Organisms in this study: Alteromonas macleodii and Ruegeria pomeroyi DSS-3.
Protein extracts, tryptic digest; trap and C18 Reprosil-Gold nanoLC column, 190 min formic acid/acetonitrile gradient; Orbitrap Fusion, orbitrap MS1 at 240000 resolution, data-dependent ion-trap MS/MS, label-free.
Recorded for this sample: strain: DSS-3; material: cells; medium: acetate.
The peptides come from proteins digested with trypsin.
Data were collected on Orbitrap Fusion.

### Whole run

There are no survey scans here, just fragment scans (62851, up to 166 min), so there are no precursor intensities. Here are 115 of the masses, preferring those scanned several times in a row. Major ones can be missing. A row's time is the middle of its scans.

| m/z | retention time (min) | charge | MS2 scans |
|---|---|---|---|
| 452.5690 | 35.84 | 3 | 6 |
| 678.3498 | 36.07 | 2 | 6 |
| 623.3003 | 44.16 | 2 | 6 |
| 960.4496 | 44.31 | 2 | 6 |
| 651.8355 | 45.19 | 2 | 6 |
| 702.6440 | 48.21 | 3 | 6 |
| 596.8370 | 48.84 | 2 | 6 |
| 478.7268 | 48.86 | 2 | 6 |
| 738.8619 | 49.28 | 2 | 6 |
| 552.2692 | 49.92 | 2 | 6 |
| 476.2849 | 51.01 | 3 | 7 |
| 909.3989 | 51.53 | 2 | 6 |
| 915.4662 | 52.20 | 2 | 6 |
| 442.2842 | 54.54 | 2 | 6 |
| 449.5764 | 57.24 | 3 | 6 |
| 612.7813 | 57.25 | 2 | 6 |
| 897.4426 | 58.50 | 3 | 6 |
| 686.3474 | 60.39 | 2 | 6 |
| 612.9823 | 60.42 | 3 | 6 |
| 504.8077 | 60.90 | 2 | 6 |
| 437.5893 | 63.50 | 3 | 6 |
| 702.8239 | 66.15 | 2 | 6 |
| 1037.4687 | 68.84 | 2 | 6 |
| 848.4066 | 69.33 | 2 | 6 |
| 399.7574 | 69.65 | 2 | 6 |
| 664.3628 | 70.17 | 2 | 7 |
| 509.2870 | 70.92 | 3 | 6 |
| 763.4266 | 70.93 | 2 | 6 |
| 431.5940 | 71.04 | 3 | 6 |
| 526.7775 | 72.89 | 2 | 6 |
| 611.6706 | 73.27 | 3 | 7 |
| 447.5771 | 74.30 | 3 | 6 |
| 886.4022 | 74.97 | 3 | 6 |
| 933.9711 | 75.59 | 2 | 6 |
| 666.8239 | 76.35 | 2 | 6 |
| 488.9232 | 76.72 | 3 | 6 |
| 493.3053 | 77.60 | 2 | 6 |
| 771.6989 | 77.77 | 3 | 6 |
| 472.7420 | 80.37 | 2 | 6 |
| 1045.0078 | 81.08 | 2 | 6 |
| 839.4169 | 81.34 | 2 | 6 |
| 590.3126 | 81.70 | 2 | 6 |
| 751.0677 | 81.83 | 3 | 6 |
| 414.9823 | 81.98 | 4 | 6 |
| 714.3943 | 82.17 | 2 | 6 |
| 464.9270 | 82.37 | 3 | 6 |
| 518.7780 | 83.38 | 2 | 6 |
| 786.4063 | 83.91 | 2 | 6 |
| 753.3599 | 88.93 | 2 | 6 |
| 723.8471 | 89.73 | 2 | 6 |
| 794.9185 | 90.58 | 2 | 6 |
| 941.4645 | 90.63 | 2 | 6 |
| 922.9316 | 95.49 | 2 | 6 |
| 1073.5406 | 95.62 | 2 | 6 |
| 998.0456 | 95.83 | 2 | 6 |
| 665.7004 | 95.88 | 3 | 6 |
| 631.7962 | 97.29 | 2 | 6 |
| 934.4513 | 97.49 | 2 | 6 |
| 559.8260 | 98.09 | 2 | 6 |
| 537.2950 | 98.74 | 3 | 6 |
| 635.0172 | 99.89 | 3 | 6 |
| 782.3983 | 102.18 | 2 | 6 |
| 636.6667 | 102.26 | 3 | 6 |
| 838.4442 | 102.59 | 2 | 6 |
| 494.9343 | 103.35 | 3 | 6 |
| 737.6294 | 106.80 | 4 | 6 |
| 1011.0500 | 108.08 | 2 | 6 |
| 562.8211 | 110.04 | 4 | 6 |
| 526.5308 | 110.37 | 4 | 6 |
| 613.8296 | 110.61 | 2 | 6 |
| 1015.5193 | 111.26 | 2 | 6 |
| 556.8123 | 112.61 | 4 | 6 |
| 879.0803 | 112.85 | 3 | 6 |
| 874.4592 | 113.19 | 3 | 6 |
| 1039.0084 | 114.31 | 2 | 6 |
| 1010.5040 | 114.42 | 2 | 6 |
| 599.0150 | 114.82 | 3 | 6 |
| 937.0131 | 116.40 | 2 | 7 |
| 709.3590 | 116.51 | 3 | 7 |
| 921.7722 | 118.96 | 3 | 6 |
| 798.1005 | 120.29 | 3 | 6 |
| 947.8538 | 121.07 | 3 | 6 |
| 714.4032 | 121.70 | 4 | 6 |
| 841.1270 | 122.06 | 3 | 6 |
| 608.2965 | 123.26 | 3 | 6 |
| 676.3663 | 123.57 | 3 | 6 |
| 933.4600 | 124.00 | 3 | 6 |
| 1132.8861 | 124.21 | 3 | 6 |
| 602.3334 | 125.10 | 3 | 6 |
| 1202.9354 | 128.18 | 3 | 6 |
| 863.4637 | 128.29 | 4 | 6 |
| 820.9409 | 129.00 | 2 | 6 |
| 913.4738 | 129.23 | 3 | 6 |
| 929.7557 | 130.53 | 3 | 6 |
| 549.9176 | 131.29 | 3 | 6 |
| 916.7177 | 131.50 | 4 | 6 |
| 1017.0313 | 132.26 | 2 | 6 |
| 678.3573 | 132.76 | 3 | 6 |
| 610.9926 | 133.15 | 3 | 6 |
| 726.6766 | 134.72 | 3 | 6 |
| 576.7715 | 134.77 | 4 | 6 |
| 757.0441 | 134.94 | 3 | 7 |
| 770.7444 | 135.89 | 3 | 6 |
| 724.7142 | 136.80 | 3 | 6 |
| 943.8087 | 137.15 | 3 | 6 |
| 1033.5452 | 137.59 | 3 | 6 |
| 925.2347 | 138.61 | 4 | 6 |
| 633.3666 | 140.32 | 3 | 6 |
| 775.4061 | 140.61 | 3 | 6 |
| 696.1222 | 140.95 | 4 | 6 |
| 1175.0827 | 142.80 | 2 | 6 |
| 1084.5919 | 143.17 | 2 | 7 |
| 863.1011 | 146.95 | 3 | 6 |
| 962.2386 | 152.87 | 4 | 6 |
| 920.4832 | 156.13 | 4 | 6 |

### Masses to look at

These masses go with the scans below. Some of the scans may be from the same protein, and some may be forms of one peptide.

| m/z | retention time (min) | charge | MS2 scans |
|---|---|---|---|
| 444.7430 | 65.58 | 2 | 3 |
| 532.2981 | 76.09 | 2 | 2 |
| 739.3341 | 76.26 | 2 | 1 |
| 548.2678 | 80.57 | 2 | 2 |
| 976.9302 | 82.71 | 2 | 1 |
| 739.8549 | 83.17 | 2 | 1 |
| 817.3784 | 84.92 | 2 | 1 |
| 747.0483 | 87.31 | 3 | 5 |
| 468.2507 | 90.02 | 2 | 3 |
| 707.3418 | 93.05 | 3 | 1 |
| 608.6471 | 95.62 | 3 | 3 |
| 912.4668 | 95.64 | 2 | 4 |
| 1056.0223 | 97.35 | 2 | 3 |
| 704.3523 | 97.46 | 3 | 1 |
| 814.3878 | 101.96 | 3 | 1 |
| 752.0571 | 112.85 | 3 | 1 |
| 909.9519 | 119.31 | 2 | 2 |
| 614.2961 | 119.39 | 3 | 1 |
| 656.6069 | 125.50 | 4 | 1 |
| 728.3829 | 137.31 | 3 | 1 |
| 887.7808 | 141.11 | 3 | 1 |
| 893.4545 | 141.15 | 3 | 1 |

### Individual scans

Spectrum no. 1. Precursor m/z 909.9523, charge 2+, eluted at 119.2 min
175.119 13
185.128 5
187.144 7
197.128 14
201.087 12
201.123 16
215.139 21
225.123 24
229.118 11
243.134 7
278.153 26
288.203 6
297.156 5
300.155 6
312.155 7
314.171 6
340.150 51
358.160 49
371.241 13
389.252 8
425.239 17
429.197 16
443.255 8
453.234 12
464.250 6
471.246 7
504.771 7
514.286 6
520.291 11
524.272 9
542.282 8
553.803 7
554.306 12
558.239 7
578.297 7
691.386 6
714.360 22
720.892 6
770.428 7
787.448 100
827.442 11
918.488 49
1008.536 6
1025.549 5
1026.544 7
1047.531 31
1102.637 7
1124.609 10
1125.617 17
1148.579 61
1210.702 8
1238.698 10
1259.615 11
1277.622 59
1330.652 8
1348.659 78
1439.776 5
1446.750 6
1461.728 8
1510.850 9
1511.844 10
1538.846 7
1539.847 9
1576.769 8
Call: ELDIAETEMPGLMTLR
Confidence: very high, 99%
Peak identities:
- y7, 787.448
- y12, 1348.659
- y10, 1148.579
- y11, 1277.622
- b3-H2O, 340.150
- b3, 358.160
- y8, 918.488
- y9, 1047.531
- b2-H2O, 225.123
- a2, 215.139
- internal DIAE, 429.197
- internal LD-CO, 201.123
- y3-H2O, 371.241
- y1, 175.119
- b4-H2O, 453.234
- internal AE, 201.087
- internal LD, 229.118
- y11-H2O, 1259.615
- y4, 520.291
- y9++, 524.272
- y3, 389.252
- y12-H2O, 1330.652
- y14, 1576.769
- b5, 542.282
- b4, 471.246
- b2, 243.134
- y7-NH3, 770.428
- y2, 288.203
- a5, 514.286
- internal DIA, 300.155
- internal IAE, 314.171
- internal IA, 185.128

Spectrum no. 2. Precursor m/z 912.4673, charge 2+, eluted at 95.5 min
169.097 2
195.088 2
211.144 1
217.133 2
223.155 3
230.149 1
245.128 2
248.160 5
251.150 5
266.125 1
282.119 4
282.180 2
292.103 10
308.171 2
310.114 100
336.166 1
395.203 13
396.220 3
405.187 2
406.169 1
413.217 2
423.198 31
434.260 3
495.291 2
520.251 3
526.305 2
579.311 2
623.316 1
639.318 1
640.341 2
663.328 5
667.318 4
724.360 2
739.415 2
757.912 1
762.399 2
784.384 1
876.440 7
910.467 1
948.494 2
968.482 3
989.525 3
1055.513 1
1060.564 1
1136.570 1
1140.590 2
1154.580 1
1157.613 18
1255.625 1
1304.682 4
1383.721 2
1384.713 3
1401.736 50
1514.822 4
Call: DGHLPFPAINVNDSVTK
Confidence: very high, 99%
Peak identities:
- b3, 310.114
- y13, 1401.736
- b4, 423.198
- y11, 1157.613
- a4, 395.203
- b3-H2O, 292.103
- y8, 876.440
- y6, 663.328
- internal HL, 251.150
- y2, 248.160
- b6, 667.318
- a3, 282.119
- y12, 1304.682
- y14, 1514.822
- y13-NH3, 1384.713
- y4, 434.260
- internal HL-CO, 223.155
- y9, 989.525
- b5, 520.251
- y13-H2O, 1383.721
- y7, 762.399
- internal PAINV, 495.291
- internal PFPA, 413.217
- internal PF, 245.128
- internal PFPAI, 526.305
- b4-H2O, 405.187
- y11++, 579.311
- internal PA, 169.097
- internal PF-CO, 217.133
- internal PAI, 282.180
- y11-NH3, 1140.590
- internal GHL, 308.171
- internal GH, 195.088
- internal PFPAIN, 640.341
- b9, 948.494
- y2-H2O, 230.149
- y10, 1060.564
- internal LP, 211.144
- y14++, 757.912

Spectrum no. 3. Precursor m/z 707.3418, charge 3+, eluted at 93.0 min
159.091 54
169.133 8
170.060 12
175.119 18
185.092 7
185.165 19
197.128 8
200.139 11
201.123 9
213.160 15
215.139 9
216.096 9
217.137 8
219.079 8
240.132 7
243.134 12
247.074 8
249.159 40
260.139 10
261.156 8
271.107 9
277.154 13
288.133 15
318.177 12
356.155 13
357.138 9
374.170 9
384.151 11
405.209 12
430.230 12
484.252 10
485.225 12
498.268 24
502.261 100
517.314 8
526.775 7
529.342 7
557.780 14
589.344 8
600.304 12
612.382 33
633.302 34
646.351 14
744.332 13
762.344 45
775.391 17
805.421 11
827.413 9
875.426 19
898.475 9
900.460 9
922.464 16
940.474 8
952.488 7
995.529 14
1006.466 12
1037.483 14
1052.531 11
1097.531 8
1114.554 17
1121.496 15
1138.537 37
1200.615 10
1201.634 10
Call: WTNIKEQVDMIEMPSGNK
Confidence: very high, 99%
Peak identities:
- y5, 502.261
- imm W, 159.091
- y7, 762.344
- y6, 633.302
- y8, 875.426
- b9, 1114.554
- y10, 1121.496
- b2, 288.133
- b9++, 557.780
- y7-H2O, 744.332
- internal PSGN, 356.155
- internal IE, 243.134
- y3, 318.177
- y4, 405.209
- y9, 1006.466
- y5-H2O, 484.252
- a2, 260.139
- internal IE-CO, 215.139
- b7, 900.460
- internal TN, 216.096
- y2, 261.156
- internal DM-CO, 219.079
- internal DM, 247.074
- b9-NH3, 1097.531
- internal PS, 185.092
Likely co-fragmented peptide: LYTDFEEATGIR (2+, m/z 707.84): y1 175.119, b2 277.154, y6 646.351, y7 775.391, y8 922.464, y9 1037.483, y10 1138.537

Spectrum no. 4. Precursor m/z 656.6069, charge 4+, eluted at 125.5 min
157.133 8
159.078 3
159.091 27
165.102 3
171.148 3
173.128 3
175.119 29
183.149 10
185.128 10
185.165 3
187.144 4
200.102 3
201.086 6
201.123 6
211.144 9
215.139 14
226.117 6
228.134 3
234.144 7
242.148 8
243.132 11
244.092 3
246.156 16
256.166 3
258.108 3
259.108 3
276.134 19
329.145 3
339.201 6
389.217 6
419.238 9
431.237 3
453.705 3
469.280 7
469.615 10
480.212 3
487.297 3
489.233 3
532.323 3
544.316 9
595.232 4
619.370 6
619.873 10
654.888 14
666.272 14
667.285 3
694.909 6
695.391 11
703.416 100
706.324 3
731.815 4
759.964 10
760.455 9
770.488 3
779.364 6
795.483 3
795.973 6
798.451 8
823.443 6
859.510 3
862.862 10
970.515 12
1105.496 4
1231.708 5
Call: FQIMGEAEQALPAGLLRPGAGLIDR
Confidence: high, 90%
Peak identities:
- y14++, 703.416
- y1, 175.119
- b2, 276.134
- y13++, 654.888
- y14+++ isotope, 469.615
- y15++, 759.964
- internal LP-CO, 183.149
- internal LP, 211.144
- y8, 798.451
- internal QI, 242.148
- y14+++, 469.280
- internal EA, 201.086
- y12++, 619.370
- y14-NH3++, 694.909
- b3, 389.217
- internal PAG, 226.117
- internal LPAG, 339.201
- b10, 1105.496
- internal EQ, 258.108
- internal AEQ, 329.145
- b6, 706.324
- y17++, 859.510
- b2-NH3, 259.108
- internal QA, 200.102
- y16++, 795.483
Likely co-fragmented peptide: ALAQPIYDEWLADMDSK (3+, m/z 655.98): b2 185.128, y2 234.144, b3 256.166, y4 480.212, y6 666.272, y7 779.364

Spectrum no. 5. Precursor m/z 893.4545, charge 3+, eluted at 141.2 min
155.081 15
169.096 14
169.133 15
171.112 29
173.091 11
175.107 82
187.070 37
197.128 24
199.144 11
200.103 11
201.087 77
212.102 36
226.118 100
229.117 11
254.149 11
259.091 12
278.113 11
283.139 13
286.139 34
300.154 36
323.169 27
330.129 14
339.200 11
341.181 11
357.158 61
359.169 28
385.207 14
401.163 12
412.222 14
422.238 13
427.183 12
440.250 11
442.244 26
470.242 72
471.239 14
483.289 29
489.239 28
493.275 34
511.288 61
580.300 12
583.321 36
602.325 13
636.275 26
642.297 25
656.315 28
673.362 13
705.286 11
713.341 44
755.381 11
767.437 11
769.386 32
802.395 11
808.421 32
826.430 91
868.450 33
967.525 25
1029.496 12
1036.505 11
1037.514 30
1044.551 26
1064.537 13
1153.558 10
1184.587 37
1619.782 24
Call: ASGPVVSDIPNFYNSAPQM[Oxidation]LIGEVVG selected as M+1
Confidence: high, 85%
Peak identities:
- b9, 826.430
- y2, 175.107
- b6, 511.288
- b8, 713.341
- b12, 1184.587
- internal IGE, 300.154
- b6-H2O, 493.275
- internal GEV, 286.139
- b9-H2O, 808.421
- b11, 1037.514
- a6, 483.289
- internal PNF, 359.169
- internal PNFYN, 636.275
- b16, 1619.782
- b5, 412.222
- y4-H2O, 385.207
- b7-H2O, 580.300
- internal GPV, 254.149
- internal SGPV, 341.181

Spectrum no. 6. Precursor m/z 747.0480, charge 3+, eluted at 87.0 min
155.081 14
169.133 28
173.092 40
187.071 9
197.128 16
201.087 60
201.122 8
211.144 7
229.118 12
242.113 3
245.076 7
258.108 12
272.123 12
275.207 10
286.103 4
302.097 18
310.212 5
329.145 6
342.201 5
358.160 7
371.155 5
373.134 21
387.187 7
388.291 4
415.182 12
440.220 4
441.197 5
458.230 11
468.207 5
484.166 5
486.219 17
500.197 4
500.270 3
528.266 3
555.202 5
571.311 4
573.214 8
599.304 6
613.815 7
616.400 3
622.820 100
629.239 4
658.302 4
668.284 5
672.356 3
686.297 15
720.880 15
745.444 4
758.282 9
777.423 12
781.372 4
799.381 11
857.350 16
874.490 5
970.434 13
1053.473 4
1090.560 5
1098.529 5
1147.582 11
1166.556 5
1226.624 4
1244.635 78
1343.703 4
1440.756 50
Call: AEAGEDIIPVPGSEEEEVIKK
Confidence: very high, 99%
Peak identities:
- y11++, 622.820
- y11, 1244.635
- b2, 201.087
- y13, 1440.756
- a2, 173.092
- internal PV-CO, 169.133
- internal AGED, 373.134
- internal GED, 302.097
- internal PV, 197.128
- b7, 686.297
- y13++, 720.880
- internal PG, 155.081
- internal DI, 229.118
- internal GEDI, 415.182
- internal EAG, 258.108
- y14++, 777.423
- b3, 272.123
- y10, 1147.582
- b8, 799.381
- y2, 275.207
- internal GE, 187.071
- b6, 573.214
- internal DI-CO, 201.122
- y11-H2O++, 613.815
- internal IP, 211.144
- internal EDI, 358.160
- internal ED, 245.076
- b4, 329.145
- b6-H2O, 555.202
- internal DII, 342.201
- y9, 1090.560
- internal PGSE, 371.155
- b7-H2O, 668.284
- y7, 874.490
- internal IPV, 310.212
- b8-H2O, 781.372
- a7, 658.302
- y3, 388.291
- internal PGSEEE, 629.239
- internal PGSEE, 500.197
- y11-H2O, 1226.624
- y12, 1343.703
- y6, 745.444
- y5, 616.400
- internal PGS, 242.113
- y12++, 672.356

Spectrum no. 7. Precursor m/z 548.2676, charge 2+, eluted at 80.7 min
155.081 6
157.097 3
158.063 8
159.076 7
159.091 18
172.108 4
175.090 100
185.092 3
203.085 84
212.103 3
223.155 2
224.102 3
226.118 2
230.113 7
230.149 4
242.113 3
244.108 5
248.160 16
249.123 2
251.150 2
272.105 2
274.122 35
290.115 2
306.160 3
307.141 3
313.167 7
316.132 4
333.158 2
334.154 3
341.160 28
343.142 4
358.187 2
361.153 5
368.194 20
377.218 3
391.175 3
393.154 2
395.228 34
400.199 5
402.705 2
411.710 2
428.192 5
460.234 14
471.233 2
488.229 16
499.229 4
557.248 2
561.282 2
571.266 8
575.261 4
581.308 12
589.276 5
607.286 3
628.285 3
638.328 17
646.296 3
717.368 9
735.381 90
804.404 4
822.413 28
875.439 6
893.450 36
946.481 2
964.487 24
Call: MAASPGWFTK
Confidence: very high, 99%
Peak identities:
- a2, 175.090
- y6, 735.381
- b2, 203.085
- y8, 893.450
- b3, 274.122
- y3, 395.228
- y7, 822.413
- internal PGW, 341.160
- y9, 964.487
- y6++, 368.194
- imm W, 159.091
- y5, 638.328
- y2, 248.160
- internal PGWF, 488.229
- y4, 581.308
- y6-H2O, 717.368
- internal AS, 159.076
- internal AAS, 230.113
- internal PG, 155.081
- y8-H2O, 875.439
- internal PGWFT, 589.276
- internal GW, 244.108
- b4, 361.153
- internal SPGW, 428.192
- b4-H2O, 343.142
- y7-H2O, 804.404
- y2-H2O, 230.149
- internal SPG, 242.113
- internal WF-CO, 306.160
- internal AAS-H2O, 212.103
- y3-H2O, 377.218
- internal GWF, 391.175
- internal SP, 185.092
- internal SPG-H2O, 224.102
- internal SP-CO, 157.097
- internal WF, 334.154
- y9-H2O, 946.481
- a4, 333.158
- y7-H2O++, 402.705
- internal FT, 249.123
- y7++, 411.710

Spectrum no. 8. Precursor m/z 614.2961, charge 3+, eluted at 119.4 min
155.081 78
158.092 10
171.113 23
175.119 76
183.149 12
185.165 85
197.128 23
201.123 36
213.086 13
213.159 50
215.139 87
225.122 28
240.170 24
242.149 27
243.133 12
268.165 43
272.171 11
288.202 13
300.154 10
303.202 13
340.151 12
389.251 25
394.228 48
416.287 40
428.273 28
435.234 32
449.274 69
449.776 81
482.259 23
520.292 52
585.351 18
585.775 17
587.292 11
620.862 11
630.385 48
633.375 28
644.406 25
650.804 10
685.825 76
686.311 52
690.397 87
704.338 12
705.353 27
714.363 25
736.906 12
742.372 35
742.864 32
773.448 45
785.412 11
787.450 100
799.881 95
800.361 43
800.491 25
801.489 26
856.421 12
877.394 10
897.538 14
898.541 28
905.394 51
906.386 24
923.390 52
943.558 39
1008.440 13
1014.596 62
Relative to scan 1, this peptide measures about 21.98 Da heavier. Shared peaks include scan 1's b2, y1, y2, y3, y4 and y7.
Call: ELDIAETEMPGLMTLR plus a sodium ion in place of a proton (+21.982 Da), site not determined
Confidence: high, 90%
Peak identities:
- y7, 787.450
- y14++, 799.881
- a2, 215.139
- y6, 690.397
- internal PG, 155.081
- y1, 175.119
- y12++, 685.825
- y4, 520.292
- b8, 923.390
- b8-H2O, 905.394
- y7++, 394.228
- internal PGL, 268.165
- y13++, 742.372
- b2-H2O, 225.122
- y5, 633.375
- y3, 389.251
- internal GL, 171.113
- y2, 288.202
- b2, 243.133
- y15++, 856.421
- b3-H2O, 340.151
- internal DIA, 300.154
- y1-NH3, 158.092

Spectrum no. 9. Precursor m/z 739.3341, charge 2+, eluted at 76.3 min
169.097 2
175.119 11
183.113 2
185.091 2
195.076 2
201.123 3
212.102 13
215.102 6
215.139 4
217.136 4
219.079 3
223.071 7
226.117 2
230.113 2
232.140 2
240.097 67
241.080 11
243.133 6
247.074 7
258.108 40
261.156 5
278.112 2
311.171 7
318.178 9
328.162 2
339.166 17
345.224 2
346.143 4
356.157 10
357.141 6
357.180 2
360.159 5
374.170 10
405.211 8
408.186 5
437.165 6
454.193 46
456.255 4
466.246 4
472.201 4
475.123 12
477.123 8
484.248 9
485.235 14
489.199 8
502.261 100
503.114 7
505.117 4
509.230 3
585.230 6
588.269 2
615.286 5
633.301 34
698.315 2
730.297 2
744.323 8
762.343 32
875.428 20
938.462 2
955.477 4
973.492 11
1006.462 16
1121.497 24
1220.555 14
Compared with scan 3, this peptide measures about 642.35 Da lighter. Shared peaks include scan 3's y3, y4, y5, y6, y7, y8, y9 and y10. Moved by the same mass: that scan's b7 to 258.108 (b2 here), b9 to 472.201 (b4 here).
Call: EQVDMIEMPSGNK
Confidence: very high, 99%
Peak identities:
- y5, 502.261
- b2-H2O, 240.097
- b4-H2O, 454.193
- b2, 258.108
- y6, 633.301
- y7, 762.343
- y10, 1121.497
- y8, 875.428
- b3-H2O, 339.166
- y9, 1006.462
- y11, 1220.555
- y5-NH3, 485.235
- b2-NH3, 241.080
- internal PSGN, 356.157
- y5-H2O, 484.248
- y3, 318.178
- y7-H2O, 744.323
- internal DMIE, 489.199
- y4, 405.211
- internal DM, 247.074
- b5-H2O, 585.230
- internal IE, 243.133
- internal VD, 215.102
- y2, 261.156
- y6-H2O, 615.286
- internal DMI, 360.159
- internal VDM, 346.143
- b4, 472.201
- internal IE-CO, 215.139
- internal DM-CO, 219.079
- a2, 230.113
- b6-H2O, 698.315
- internal PS, 185.091
- b3, 357.180

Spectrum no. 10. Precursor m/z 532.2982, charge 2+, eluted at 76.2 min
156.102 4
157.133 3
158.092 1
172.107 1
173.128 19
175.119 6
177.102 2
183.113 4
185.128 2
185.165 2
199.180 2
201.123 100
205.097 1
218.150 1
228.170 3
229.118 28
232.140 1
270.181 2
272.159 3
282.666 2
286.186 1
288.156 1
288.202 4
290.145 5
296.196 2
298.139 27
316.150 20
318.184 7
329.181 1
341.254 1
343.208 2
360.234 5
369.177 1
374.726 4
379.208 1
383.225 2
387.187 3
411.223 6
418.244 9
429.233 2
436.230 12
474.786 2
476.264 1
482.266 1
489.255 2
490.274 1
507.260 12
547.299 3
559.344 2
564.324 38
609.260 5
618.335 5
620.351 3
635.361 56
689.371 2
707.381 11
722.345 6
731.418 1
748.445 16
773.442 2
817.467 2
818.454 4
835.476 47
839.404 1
Call: DISLAGFGRK
Confidence: very high, 99%
Peak identities:
- a2, 201.123
- y6, 635.361
- y8, 835.476
- y5, 564.324
- b2, 229.118
- b3-H2O, 298.139
- b3, 316.150
- y7, 748.445
- y8++, 418.244
- y6++, 318.184
- b4-H2O, 411.223
- y6-NH3, 618.335
- y3, 360.234
- y8-NH3, 818.454
- y7++, 374.726
- y5-NH3, 547.299
- internal LA-CO, 157.133
- internal SLA, 272.159
- y3-NH3, 343.208
- y8-H2O, 817.467
- b4, 429.233
- internal LA, 185.128
- y5++, 282.666
- y9++, 474.786
- internal GF-CO, 177.102
- y4-NH3, 490.274
- internal GF, 205.097
- internal SLAG, 329.181
- a3, 288.156
- y7-NH3, 731.418
- y2-NH3, 286.186

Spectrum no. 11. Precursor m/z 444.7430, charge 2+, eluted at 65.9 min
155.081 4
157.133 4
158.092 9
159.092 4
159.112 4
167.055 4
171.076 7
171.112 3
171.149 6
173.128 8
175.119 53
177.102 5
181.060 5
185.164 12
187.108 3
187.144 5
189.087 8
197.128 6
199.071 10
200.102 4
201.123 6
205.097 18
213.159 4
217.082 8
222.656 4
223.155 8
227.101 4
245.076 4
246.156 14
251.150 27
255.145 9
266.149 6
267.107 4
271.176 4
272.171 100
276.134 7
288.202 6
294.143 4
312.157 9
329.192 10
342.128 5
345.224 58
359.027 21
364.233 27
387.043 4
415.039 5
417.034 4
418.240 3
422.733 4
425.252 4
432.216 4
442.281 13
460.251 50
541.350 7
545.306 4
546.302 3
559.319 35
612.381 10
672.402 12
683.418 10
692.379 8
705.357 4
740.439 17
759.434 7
Call: ESLVDGIR
Confidence: very high, 99%
Peak identities:
- y3, 345.224
- y1, 175.119
- y4, 460.251
- y5, 559.319
- y6, 672.402
- b2-H2O, 199.071
- b3-H2O, 312.157
- y1-NH3, 158.092
- a2, 189.087
- b2, 217.082
- y7, 759.434
- y2, 288.202
- y2-NH3, 271.176

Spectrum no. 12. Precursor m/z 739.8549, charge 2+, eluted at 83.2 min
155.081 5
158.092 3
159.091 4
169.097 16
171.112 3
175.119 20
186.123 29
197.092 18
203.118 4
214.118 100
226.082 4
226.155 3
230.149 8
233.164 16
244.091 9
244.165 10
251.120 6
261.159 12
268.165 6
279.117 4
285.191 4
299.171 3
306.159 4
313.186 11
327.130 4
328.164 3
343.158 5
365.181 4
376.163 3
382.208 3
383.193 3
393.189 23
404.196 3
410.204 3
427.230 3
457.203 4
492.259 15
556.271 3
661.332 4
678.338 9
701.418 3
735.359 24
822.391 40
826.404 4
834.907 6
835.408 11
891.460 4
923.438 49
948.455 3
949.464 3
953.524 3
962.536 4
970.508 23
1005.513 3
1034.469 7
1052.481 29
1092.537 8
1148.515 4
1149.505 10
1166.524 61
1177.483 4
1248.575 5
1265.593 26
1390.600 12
Call: VNVNETSGWVSMR
Confidence: very high, 99%
Peak identities:
- b2, 214.118
- y10, 1166.524
- y8, 923.438
- y7, 822.391
- y9, 1052.481
- a2, 186.123
- y11, 1265.593
- y6, 735.359
- y3, 393.189
- y1, 175.119
- b2-NH3, 197.092
- y4, 492.259
- b3, 313.186
- y10-NH3, 1149.505
- internal NE, 244.091
- y5, 678.338
- y9-H2O, 1034.469
- internal VNE, 343.158
- y11-NH3, 1248.575
- a3, 285.191
- y2, 306.159
- internal NE-H2O, 226.082
- y10-H2O, 1148.515
- imm W, 159.091
- internal NVNE, 457.203
- y1-NH3, 158.092
- y3-NH3, 376.163
- internal NVN, 328.164
- b5, 556.271
- b4-NH3, 410.204
- b4, 427.230

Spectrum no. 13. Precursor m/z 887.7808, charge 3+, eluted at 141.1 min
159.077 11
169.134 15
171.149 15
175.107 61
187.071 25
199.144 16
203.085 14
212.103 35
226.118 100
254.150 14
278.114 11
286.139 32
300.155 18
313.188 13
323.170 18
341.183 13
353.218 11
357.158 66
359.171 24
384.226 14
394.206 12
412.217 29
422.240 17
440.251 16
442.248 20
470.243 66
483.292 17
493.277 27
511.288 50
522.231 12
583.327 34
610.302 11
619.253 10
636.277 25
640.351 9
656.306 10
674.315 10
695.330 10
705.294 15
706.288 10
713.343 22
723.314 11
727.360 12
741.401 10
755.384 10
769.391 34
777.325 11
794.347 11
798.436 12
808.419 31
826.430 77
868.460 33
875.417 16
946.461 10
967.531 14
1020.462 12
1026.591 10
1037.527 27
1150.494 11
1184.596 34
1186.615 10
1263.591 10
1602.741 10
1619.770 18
Call: ASGPVVSDIPNFYNSAPQMLIGEVVG
Confidence: high, 90%
Peak identities:
- b9, 826.430
- internal PQM, 357.158
- internal PQML, 470.243
- y2, 175.107
- b6, 511.288
- internal PQMLI, 583.327
- b12, 1184.596
- internal GEV, 286.139
- b9-H2O, 808.419
- b5, 412.217
- b6-H2O, 493.277
- b11, 1037.527
- internal PNFYN, 636.277
- internal PNF, 359.171
- b8, 713.343
- b16, 1619.770
- internal IGE, 300.155
- a6, 483.292
- a5, 384.226
- internal GPV, 254.150
- internal SGPV, 341.183
- a9, 798.436
- internal PNFY, 522.231
- b5-H2O, 394.206
- internal PNFYNS, 723.314
- internal GPVV, 353.218
- b2, 159.077
- b8-H2O, 695.330
- b16-NH3, 1602.741
- internal PQMLIG, 640.351

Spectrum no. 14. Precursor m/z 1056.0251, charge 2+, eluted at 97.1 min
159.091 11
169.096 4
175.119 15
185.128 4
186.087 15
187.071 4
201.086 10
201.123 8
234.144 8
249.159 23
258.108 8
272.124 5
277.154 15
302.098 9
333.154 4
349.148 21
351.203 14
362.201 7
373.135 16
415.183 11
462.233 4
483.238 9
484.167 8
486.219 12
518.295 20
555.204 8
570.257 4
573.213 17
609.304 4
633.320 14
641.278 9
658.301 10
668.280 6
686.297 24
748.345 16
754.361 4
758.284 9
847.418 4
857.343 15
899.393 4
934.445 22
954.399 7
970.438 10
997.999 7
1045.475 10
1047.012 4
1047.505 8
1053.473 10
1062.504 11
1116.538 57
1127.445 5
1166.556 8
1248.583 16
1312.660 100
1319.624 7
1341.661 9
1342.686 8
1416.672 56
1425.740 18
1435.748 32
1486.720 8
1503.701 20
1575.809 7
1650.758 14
Compared with scan 6, this peptide measures about 128.09 Da lighter. The peaks in common include scan 6's b2, b3, b6 and b7. Shifted by that mass: scan 6's y11 to 1116.538 (y10 here), y13 to 1312.660 (y12 here).
Call: AEAGEDIIPVPGSEEEEVIK
Confidence: high, 90%
Peak identities:
- y12, 1312.660
- y10, 1116.538
- b7, 686.297
- y13, 1425.740
- b6, 573.213
- internal AGED, 373.135
- internal PVPG, 351.203
- internal GEDI, 415.183
- b2, 201.086
- a7, 658.301
- internal GED, 302.098
- prec-NH3++, 1047.505
- b6-H2O, 555.204
- internal EAG, 258.108
- b7-H2O, 668.280
- b3, 272.124
- prec-H2O++, 1047.012
Likely co-fragmented peptide: IYGQFSPAWQSVDDGVQSK (2+, m/z 1056.50): y2 234.144, b2 277.154, y3 362.201, b4 462.233, y5 518.295, b5 609.304, y6 633.320, y7 748.345, y8 847.418, y9 934.445, y10 1062.504, y11 1248.583, y12 1319.624, y13 1416.672, y14 1503.701

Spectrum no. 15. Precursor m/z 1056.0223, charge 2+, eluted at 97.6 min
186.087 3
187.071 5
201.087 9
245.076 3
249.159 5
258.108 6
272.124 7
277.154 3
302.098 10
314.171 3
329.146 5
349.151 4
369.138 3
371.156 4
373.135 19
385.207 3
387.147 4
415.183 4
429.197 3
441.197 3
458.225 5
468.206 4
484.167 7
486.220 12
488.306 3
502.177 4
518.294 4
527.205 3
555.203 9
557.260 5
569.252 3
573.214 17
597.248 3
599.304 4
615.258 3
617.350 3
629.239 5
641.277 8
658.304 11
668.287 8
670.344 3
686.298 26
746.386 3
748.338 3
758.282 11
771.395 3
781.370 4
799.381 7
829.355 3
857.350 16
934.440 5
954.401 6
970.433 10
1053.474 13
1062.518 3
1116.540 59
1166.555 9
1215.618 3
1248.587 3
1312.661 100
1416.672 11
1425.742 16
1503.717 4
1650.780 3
The same precursor as scan 14 and at about the same time. The peaks in common include scan 14's b2, b3, b6, b7, y10, y12 and y13.
Call: AEAGEDIIPVPGSEEEEVIK
Confidence: very high, 99%
Peak identities:
- y12, 1312.661
- y10, 1116.540
- b7, 686.298
- internal AGED, 373.135
- b6, 573.214
- y13, 1425.742
- a7, 658.304
- internal GED, 302.098
- b6-H2O, 555.203
- b2, 201.087
- b7-H2O, 668.287
- b8, 799.381
- b3, 272.124
- internal EAG, 258.108
- internal PGSEEE, 629.239
- internal GE, 187.071
- b4, 329.146
- b8-H2O, 781.370
- y11-H2O++, 599.304
- internal GEDI, 415.183
- internal PGSE, 371.156
- y5, 617.350
- y4, 488.306
- y6, 746.386
- internal ED, 245.076
- y11, 1215.618

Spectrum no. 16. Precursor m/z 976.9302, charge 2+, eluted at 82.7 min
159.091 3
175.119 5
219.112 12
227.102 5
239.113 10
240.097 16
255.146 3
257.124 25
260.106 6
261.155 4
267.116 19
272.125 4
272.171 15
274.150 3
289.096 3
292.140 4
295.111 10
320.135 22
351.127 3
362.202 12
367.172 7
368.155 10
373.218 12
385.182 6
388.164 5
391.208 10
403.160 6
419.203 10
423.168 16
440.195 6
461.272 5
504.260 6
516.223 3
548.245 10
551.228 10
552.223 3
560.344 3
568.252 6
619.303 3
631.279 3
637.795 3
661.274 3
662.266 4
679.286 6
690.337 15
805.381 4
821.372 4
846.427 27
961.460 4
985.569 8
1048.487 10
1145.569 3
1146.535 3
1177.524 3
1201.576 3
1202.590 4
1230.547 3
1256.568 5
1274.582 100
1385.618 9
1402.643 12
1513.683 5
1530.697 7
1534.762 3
Call: YMQQQPESDGVWMTPR
Confidence: very high, 99%
Peak identities:
- y11, 1274.582
- y7, 846.427
- internal QQ, 257.124
- a2, 267.116
- b3, 423.168
- y2, 272.171
- y5, 690.337
- y12, 1402.643
- y3, 373.218
- b2, 295.111
- y9, 1048.487
- b4, 551.228
- y12-NH3, 1385.618
- y13, 1530.697
- internal MQ, 260.106
- internal QQQ, 385.182
- y4, 504.260
- b5, 679.286
- internal MQQ, 388.164
- internal PE, 227.102
- y11-H2O, 1256.568
- y1, 175.119
- y13-NH3, 1513.683
- b5-NH3, 662.266
- internal DGV, 272.125
- y8, 961.460
- y14-NH3++, 821.372
- y10, 1177.524
- b5-H2O, 661.274
- y2-NH3, 255.146
- y11++, 637.795
- internal MQQQ, 516.223
- imm W, 159.091

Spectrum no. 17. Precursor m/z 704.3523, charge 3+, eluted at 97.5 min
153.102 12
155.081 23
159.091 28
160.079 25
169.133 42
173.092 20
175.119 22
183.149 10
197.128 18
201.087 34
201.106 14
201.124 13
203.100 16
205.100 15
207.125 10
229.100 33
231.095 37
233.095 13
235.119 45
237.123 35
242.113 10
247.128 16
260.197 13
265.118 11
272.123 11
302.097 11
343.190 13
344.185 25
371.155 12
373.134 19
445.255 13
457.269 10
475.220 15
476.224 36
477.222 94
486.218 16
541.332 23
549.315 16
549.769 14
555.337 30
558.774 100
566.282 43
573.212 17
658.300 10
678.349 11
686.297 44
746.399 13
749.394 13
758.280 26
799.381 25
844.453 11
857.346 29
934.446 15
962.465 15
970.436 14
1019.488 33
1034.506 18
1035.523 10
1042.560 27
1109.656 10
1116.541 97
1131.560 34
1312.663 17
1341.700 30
Same neutral mass as scan 14, in a different charge state and at about the same time. The peaks in common include scan 14's b2, b3, b6, b7, y10 and y12.
Call: AEAGEDIIPVPGSEEEEVIK
Confidence: very high, 99%
Peak identities:
- y10++, 558.774
- y10, 1116.541
- b7, 686.297
- b12-H2O, 1131.560
- b2, 201.087
- y9, 1019.488
- b8, 799.381
- a2, 173.092
- internal AGED, 373.134
- b6, 573.212
- y12, 1312.663
- y8, 962.465
- y10-H2O++, 549.769
- y2, 260.197
- y6, 746.399
- internal PGSE, 371.155
- b3, 272.123
- internal GED, 302.097
- a7, 658.300
- internal PGS, 242.113

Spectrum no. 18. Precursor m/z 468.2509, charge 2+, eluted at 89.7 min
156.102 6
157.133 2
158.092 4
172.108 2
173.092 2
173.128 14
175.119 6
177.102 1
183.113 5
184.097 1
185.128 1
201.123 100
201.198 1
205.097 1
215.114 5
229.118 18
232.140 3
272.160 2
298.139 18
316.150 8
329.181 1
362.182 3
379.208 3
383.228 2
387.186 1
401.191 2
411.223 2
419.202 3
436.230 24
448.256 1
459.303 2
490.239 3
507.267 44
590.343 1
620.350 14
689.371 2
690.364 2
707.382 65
Against scan 10, the neutral mass is about 128.09 Da lighter. Recurring here: that scan's b2 and b3. Shifted by that mass: that scan's y3 to 232.140 (y2 here), y5 to 436.230 (y4 here), y6 to 507.267 (y5 here), y7 to 620.350 (y6 here), y8 to 707.382 (y7 here).
Call: DISLAGFGR
Confidence: very high, 99%
Peak identities:
- a2, 201.123
- y7, 707.382
- y5, 507.267
- y4, 436.230
- b2, 229.118
- b3-H2O, 298.139
- y6, 620.350
- b3, 316.150
- y1, 175.119
- y2-NH3, 215.114
- y1-NH3, 158.092
- y2, 232.140
- y4-NH3, 419.202
- y3-NH3, 362.182
- y5-NH3, 490.239
- y3, 379.208
- b4-H2O, 411.223
- y7-H2O, 689.371
- internal LA-CO, 157.133
- internal SLA, 272.160
- internal GF, 205.097
- internal GF-CO, 177.102
- internal SLAG, 329.181
- internal LA, 185.128

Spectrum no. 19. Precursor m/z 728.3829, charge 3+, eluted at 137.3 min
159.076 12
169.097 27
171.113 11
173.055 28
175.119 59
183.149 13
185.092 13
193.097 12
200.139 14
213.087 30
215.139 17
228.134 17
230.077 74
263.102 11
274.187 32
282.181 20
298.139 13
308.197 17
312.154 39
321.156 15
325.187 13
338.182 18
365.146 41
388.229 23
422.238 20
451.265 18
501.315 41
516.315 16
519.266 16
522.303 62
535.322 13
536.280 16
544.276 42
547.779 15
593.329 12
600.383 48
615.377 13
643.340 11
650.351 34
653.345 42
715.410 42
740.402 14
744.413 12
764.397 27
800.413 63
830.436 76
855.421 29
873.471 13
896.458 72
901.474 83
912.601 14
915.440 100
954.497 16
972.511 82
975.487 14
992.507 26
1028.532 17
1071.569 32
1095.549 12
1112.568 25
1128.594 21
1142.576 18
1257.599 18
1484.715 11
Call: DPVPALFDVTGVAADDVLNVR
Confidence: very high, 99%
Peak identities:
- y8, 901.474
- y9, 972.511
- y7, 830.436
- y1, 175.119
- y5, 600.383
- internal PALFD, 544.276
- y6, 715.410
- y4, 501.315
- b3, 312.154
- y2, 274.187
- b2, 213.087
- b8, 855.421
- b11, 1112.568
- y3, 388.229
- y11, 1128.594
- internal PAL, 282.181
- internal GVA, 228.134
- b9, 954.497
- b7, 740.402
- a2, 185.092
- b6, 593.329

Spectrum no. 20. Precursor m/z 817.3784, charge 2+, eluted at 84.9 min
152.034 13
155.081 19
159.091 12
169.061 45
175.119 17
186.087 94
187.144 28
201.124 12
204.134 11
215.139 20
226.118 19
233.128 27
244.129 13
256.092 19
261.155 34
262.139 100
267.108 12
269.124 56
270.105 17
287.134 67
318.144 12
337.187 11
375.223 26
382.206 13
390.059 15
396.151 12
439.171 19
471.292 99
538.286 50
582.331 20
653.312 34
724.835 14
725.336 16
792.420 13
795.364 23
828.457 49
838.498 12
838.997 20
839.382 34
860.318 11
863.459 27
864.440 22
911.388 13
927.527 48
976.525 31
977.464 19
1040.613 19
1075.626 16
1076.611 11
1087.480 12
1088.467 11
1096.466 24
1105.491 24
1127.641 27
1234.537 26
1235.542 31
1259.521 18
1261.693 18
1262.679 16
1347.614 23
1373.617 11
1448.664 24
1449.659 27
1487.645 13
Call: GQTLEEHWDYLDK
Confidence: very high, 99%
Peak identities:
- y2, 262.139
- b2, 186.087
- b3, 287.134
- b3-H2O, 269.124
- y4, 538.286
- b2-NH3, 169.061
- y5, 653.312
- y6, 839.382
- y9 isotope, 1235.542
- internal TL-CO, 187.144
- y11 isotope, 1449.659
- y3, 375.223
- y9, 1234.537
- y8, 1105.491
- b9, 1096.466
- y11, 1448.664
- y10, 1347.614
- b7, 795.364
- internal TL, 215.139
- internal HWD, 439.171
- b10, 1259.521
- b3-NH3, 270.105
- y11++ isotope, 725.336
- y11++, 724.835
- b4-H2O, 382.206
- y2-H2O, 244.129
- b12, 1487.645
- internal EH, 267.108
- imm W, 159.091
- y8-H2O, 1087.480
- internal EEH, 396.151
- y8-NH3, 1088.467
Likely co-fragmented peptide: STGPYSLVTQQPLGGK (2+, m/z 816.93): y2 204.134, y3 261.155, y5 471.292, y8 828.457, y9 927.527, y10 1040.613, y11 1127.641

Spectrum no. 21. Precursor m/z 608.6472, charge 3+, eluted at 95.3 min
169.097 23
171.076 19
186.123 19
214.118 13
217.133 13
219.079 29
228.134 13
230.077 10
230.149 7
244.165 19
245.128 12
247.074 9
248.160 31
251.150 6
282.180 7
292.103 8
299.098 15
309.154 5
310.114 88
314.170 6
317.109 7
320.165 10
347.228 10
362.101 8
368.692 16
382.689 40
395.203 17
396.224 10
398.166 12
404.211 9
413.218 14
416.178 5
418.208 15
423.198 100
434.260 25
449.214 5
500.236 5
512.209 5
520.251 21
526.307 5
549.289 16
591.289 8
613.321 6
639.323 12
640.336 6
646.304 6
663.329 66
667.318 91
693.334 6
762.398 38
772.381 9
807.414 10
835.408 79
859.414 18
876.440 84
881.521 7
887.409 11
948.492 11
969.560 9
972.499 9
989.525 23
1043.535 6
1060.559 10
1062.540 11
Same neutral mass as scan 2, in a different charge state and at about the same time. The peaks in common include scan 2's b9, y2, y4, y6, y7, y8, y9 and y10.
Call: DGHLPFPAINVNDSVTK
Confidence: very high, 99%
Peak identities:
- b4, 423.198
- b6, 667.318
- b3, 310.114
- y8, 876.440
- b8, 835.408
- y6, 663.329
- b7++, 382.689
- y7, 762.398
- y2, 248.160
- y4, 434.260
- internal PA, 169.097
- y9, 989.525
- b5, 520.251
- internal NV-CO, 186.123
- y8-NH3, 859.414
- a4, 395.203
- y5, 549.289
- internal NDS-H2O, 299.098
- b8++, 418.208
- internal PFPA, 413.218
- internal NV, 214.118
- internal IN, 228.134
- internal PF-CO, 217.133
- a6, 639.323
- internal PF, 245.128
- b9, 948.492
- b10, 1062.540
- y10, 1060.559
- internal PAIN, 396.224
- a8, 807.414
- internal ND, 230.077
- y3, 347.228
- y9-NH3, 972.499
- b3-H2O, 292.103
- y2-H2O, 230.149
- internal NDS, 317.109
- internal PAI, 282.180
- y6-NH3, 646.304
- y10-NH3, 1043.535
- internal HL, 251.150
- internal VNDS, 416.178

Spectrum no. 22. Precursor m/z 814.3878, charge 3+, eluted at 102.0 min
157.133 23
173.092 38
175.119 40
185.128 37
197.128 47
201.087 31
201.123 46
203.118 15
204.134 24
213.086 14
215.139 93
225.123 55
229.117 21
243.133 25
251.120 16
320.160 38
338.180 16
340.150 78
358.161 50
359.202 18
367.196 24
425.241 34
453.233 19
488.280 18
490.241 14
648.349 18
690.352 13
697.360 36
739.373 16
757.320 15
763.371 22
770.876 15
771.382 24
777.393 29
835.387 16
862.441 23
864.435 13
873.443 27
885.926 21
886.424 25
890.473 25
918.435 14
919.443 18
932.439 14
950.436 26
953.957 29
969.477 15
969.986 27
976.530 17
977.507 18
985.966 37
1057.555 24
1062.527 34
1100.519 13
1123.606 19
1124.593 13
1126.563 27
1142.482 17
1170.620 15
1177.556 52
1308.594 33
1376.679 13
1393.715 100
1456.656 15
Relative to scan 1, this peptide measures about 622.25 Da heavier. Shared peaks include that scan's b2 and b3. Moved by the same mass, divided by the ion's charge: scan 1's y9++ to 835.387 (y14++ here).
Call: ELDIAETEM[Oxidation]PGLMTLREEYGK
Confidence: very high, 99%
Peak identities:
- y12, 1393.715
- a2, 215.139
- b3-H2O, 340.150
- b2-H2O, 225.123
- b3, 358.161
- y17++, 985.966
- y12++, 697.360
- y17-CH4SO++, 953.957
- y9, 1126.563
- y16++, 950.436
- b2, 243.133
- y15++ isotope, 886.424
- y2, 204.134
- y13++ isotope, 771.382
- y3, 367.196
- y6-H2O, 763.371
- y15++, 885.926
- b4-H2O, 453.233
- y8-H2O, 977.507
- y14++, 835.387
- y13++, 770.876
- y12-NH3, 1376.679

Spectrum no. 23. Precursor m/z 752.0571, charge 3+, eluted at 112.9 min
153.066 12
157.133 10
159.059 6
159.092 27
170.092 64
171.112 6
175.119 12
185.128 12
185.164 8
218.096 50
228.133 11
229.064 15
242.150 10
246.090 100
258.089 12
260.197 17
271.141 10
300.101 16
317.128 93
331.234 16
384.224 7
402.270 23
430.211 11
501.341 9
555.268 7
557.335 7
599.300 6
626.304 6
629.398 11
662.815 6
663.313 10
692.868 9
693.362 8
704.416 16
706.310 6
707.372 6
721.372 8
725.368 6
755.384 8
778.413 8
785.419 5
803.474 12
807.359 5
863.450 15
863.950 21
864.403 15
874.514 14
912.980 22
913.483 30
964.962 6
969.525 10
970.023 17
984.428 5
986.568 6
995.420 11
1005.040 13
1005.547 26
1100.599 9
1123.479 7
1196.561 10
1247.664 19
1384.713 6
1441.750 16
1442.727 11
Call: NMAIVGNIGHFDNEIQVAALK
Confidence: very high, 99%
Peak identities:
- b2, 246.090
- b3, 317.128
- a2, 218.096
- y17++ isotope, 913.483
- y19++ isotope, 1005.547
- y4, 402.270
- y17++, 912.980
- y16++ isotope, 863.950
- y11, 1247.664
- y2, 260.197
- y18++ isotope, 970.023
- b3-NH3, 300.101
- y3, 331.234
- y13, 1441.750
- b2-NH3, 229.064
- y16++, 863.450
- y19++, 1005.040
- internal AI, 185.128
- internal NI, 228.133
- b4, 430.211
- y6, 629.398
- y18++, 969.525
- internal IQ, 242.150
- internal AI-CO, 157.133
- internal VGN, 271.141
- y10, 1100.599
- y12++, 692.868
- y5, 501.341
- y13++, 721.372
- internal IVGN, 384.224
- b12-H2O++, 626.304
- internal IG, 171.112
- y12, 1384.713

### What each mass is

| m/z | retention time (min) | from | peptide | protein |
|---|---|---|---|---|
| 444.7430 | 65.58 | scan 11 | ESLVDGIR | ahcY |
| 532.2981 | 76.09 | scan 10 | DISLAGFGRK | ahcY |
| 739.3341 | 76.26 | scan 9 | EQVDMIEMPSGNK | ahcY |
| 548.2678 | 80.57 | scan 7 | MAASPGWFTK | ahcY |
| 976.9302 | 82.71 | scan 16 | YMQQQPESDGVWMTPR | SH3b domain-containing protein (Q5LWJ8) |
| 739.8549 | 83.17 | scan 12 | VNVNETSGWVSMR | SH3b domain-containing protein (Q5LWJ8) |
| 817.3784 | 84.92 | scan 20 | GQTLEEHWDYLDK | ahcY |
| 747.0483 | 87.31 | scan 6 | AEAGEDIIPVPGSEEEEVIKK | ahcY |
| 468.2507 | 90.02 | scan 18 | DISLAGFGR | ahcY |
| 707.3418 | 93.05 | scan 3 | WTNIKEQVDMIEMPSGNK | ahcY |
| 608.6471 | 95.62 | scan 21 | DGHLPFPAINVNDSVTK | ahcY |
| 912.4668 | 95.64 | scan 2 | DGHLPFPAINVNDSVTK | ahcY |
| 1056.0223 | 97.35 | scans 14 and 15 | AEAGEDIIPVPGSEEEEVIK | ahcY |
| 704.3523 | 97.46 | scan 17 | AEAGEDIIPVPGSEEEEVIK | ahcY |
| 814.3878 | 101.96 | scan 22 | ELDIAETEM[Oxidation]PGLMTLREEYGK | ahcY |
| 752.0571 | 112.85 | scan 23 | NMAIVGNIGHFDNEIQVAALK | ahcY |
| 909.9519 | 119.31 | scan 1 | ELDIAETEMPGLMTLR | ahcY |
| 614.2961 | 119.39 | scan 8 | ELDIAETEMPGLMTLR with a sodium ion in place of a proton (+21.982 Da); the site is not settled | ahcY |
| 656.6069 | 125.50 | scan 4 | FQIMGEAEQALPAGLLRPGAGLIDR | SH3b domain-containing protein (Q5LWJ8) |
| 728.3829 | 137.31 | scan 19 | DPVPALFDVTGVAADDVLNVR | SH3b domain-containing protein (Q5LWJ8) |
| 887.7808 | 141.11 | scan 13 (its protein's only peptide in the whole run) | ASGPVVSDIPNFYNSAPQMLIGEVVG | EthD domain-containing protein (Q5LXA1) (rests on one peptide) |
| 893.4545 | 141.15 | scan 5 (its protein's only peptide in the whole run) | ASGPVVSDIPNFYNSAPQM[Oxidation]LIGEVVG selected as M+1 | EthD domain-containing protein (Q5LXA1) (rests on one peptide) |

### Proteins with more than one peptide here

- Scans 1, 2, 3, 6, 7, 8, 9, 10, 11, 14, 15, 17, 18, 20, 21, 22 and 23: 13 peptides of Adenosylhomocysteinase (ahcY, Q5LLR0). These scans cover residues 9-39, 102-114, 142-162, 168-177, 202-218, 229-236, 324-344 and 348-365 of its 462 residues.
- Scans 4, 12, 16 and 19: 4 peptides of SH3b domain-containing protein (SPO0041, Q5LWJ8). These scans cover residues 18-38, 72-100 and 122-146 of its 194 residues.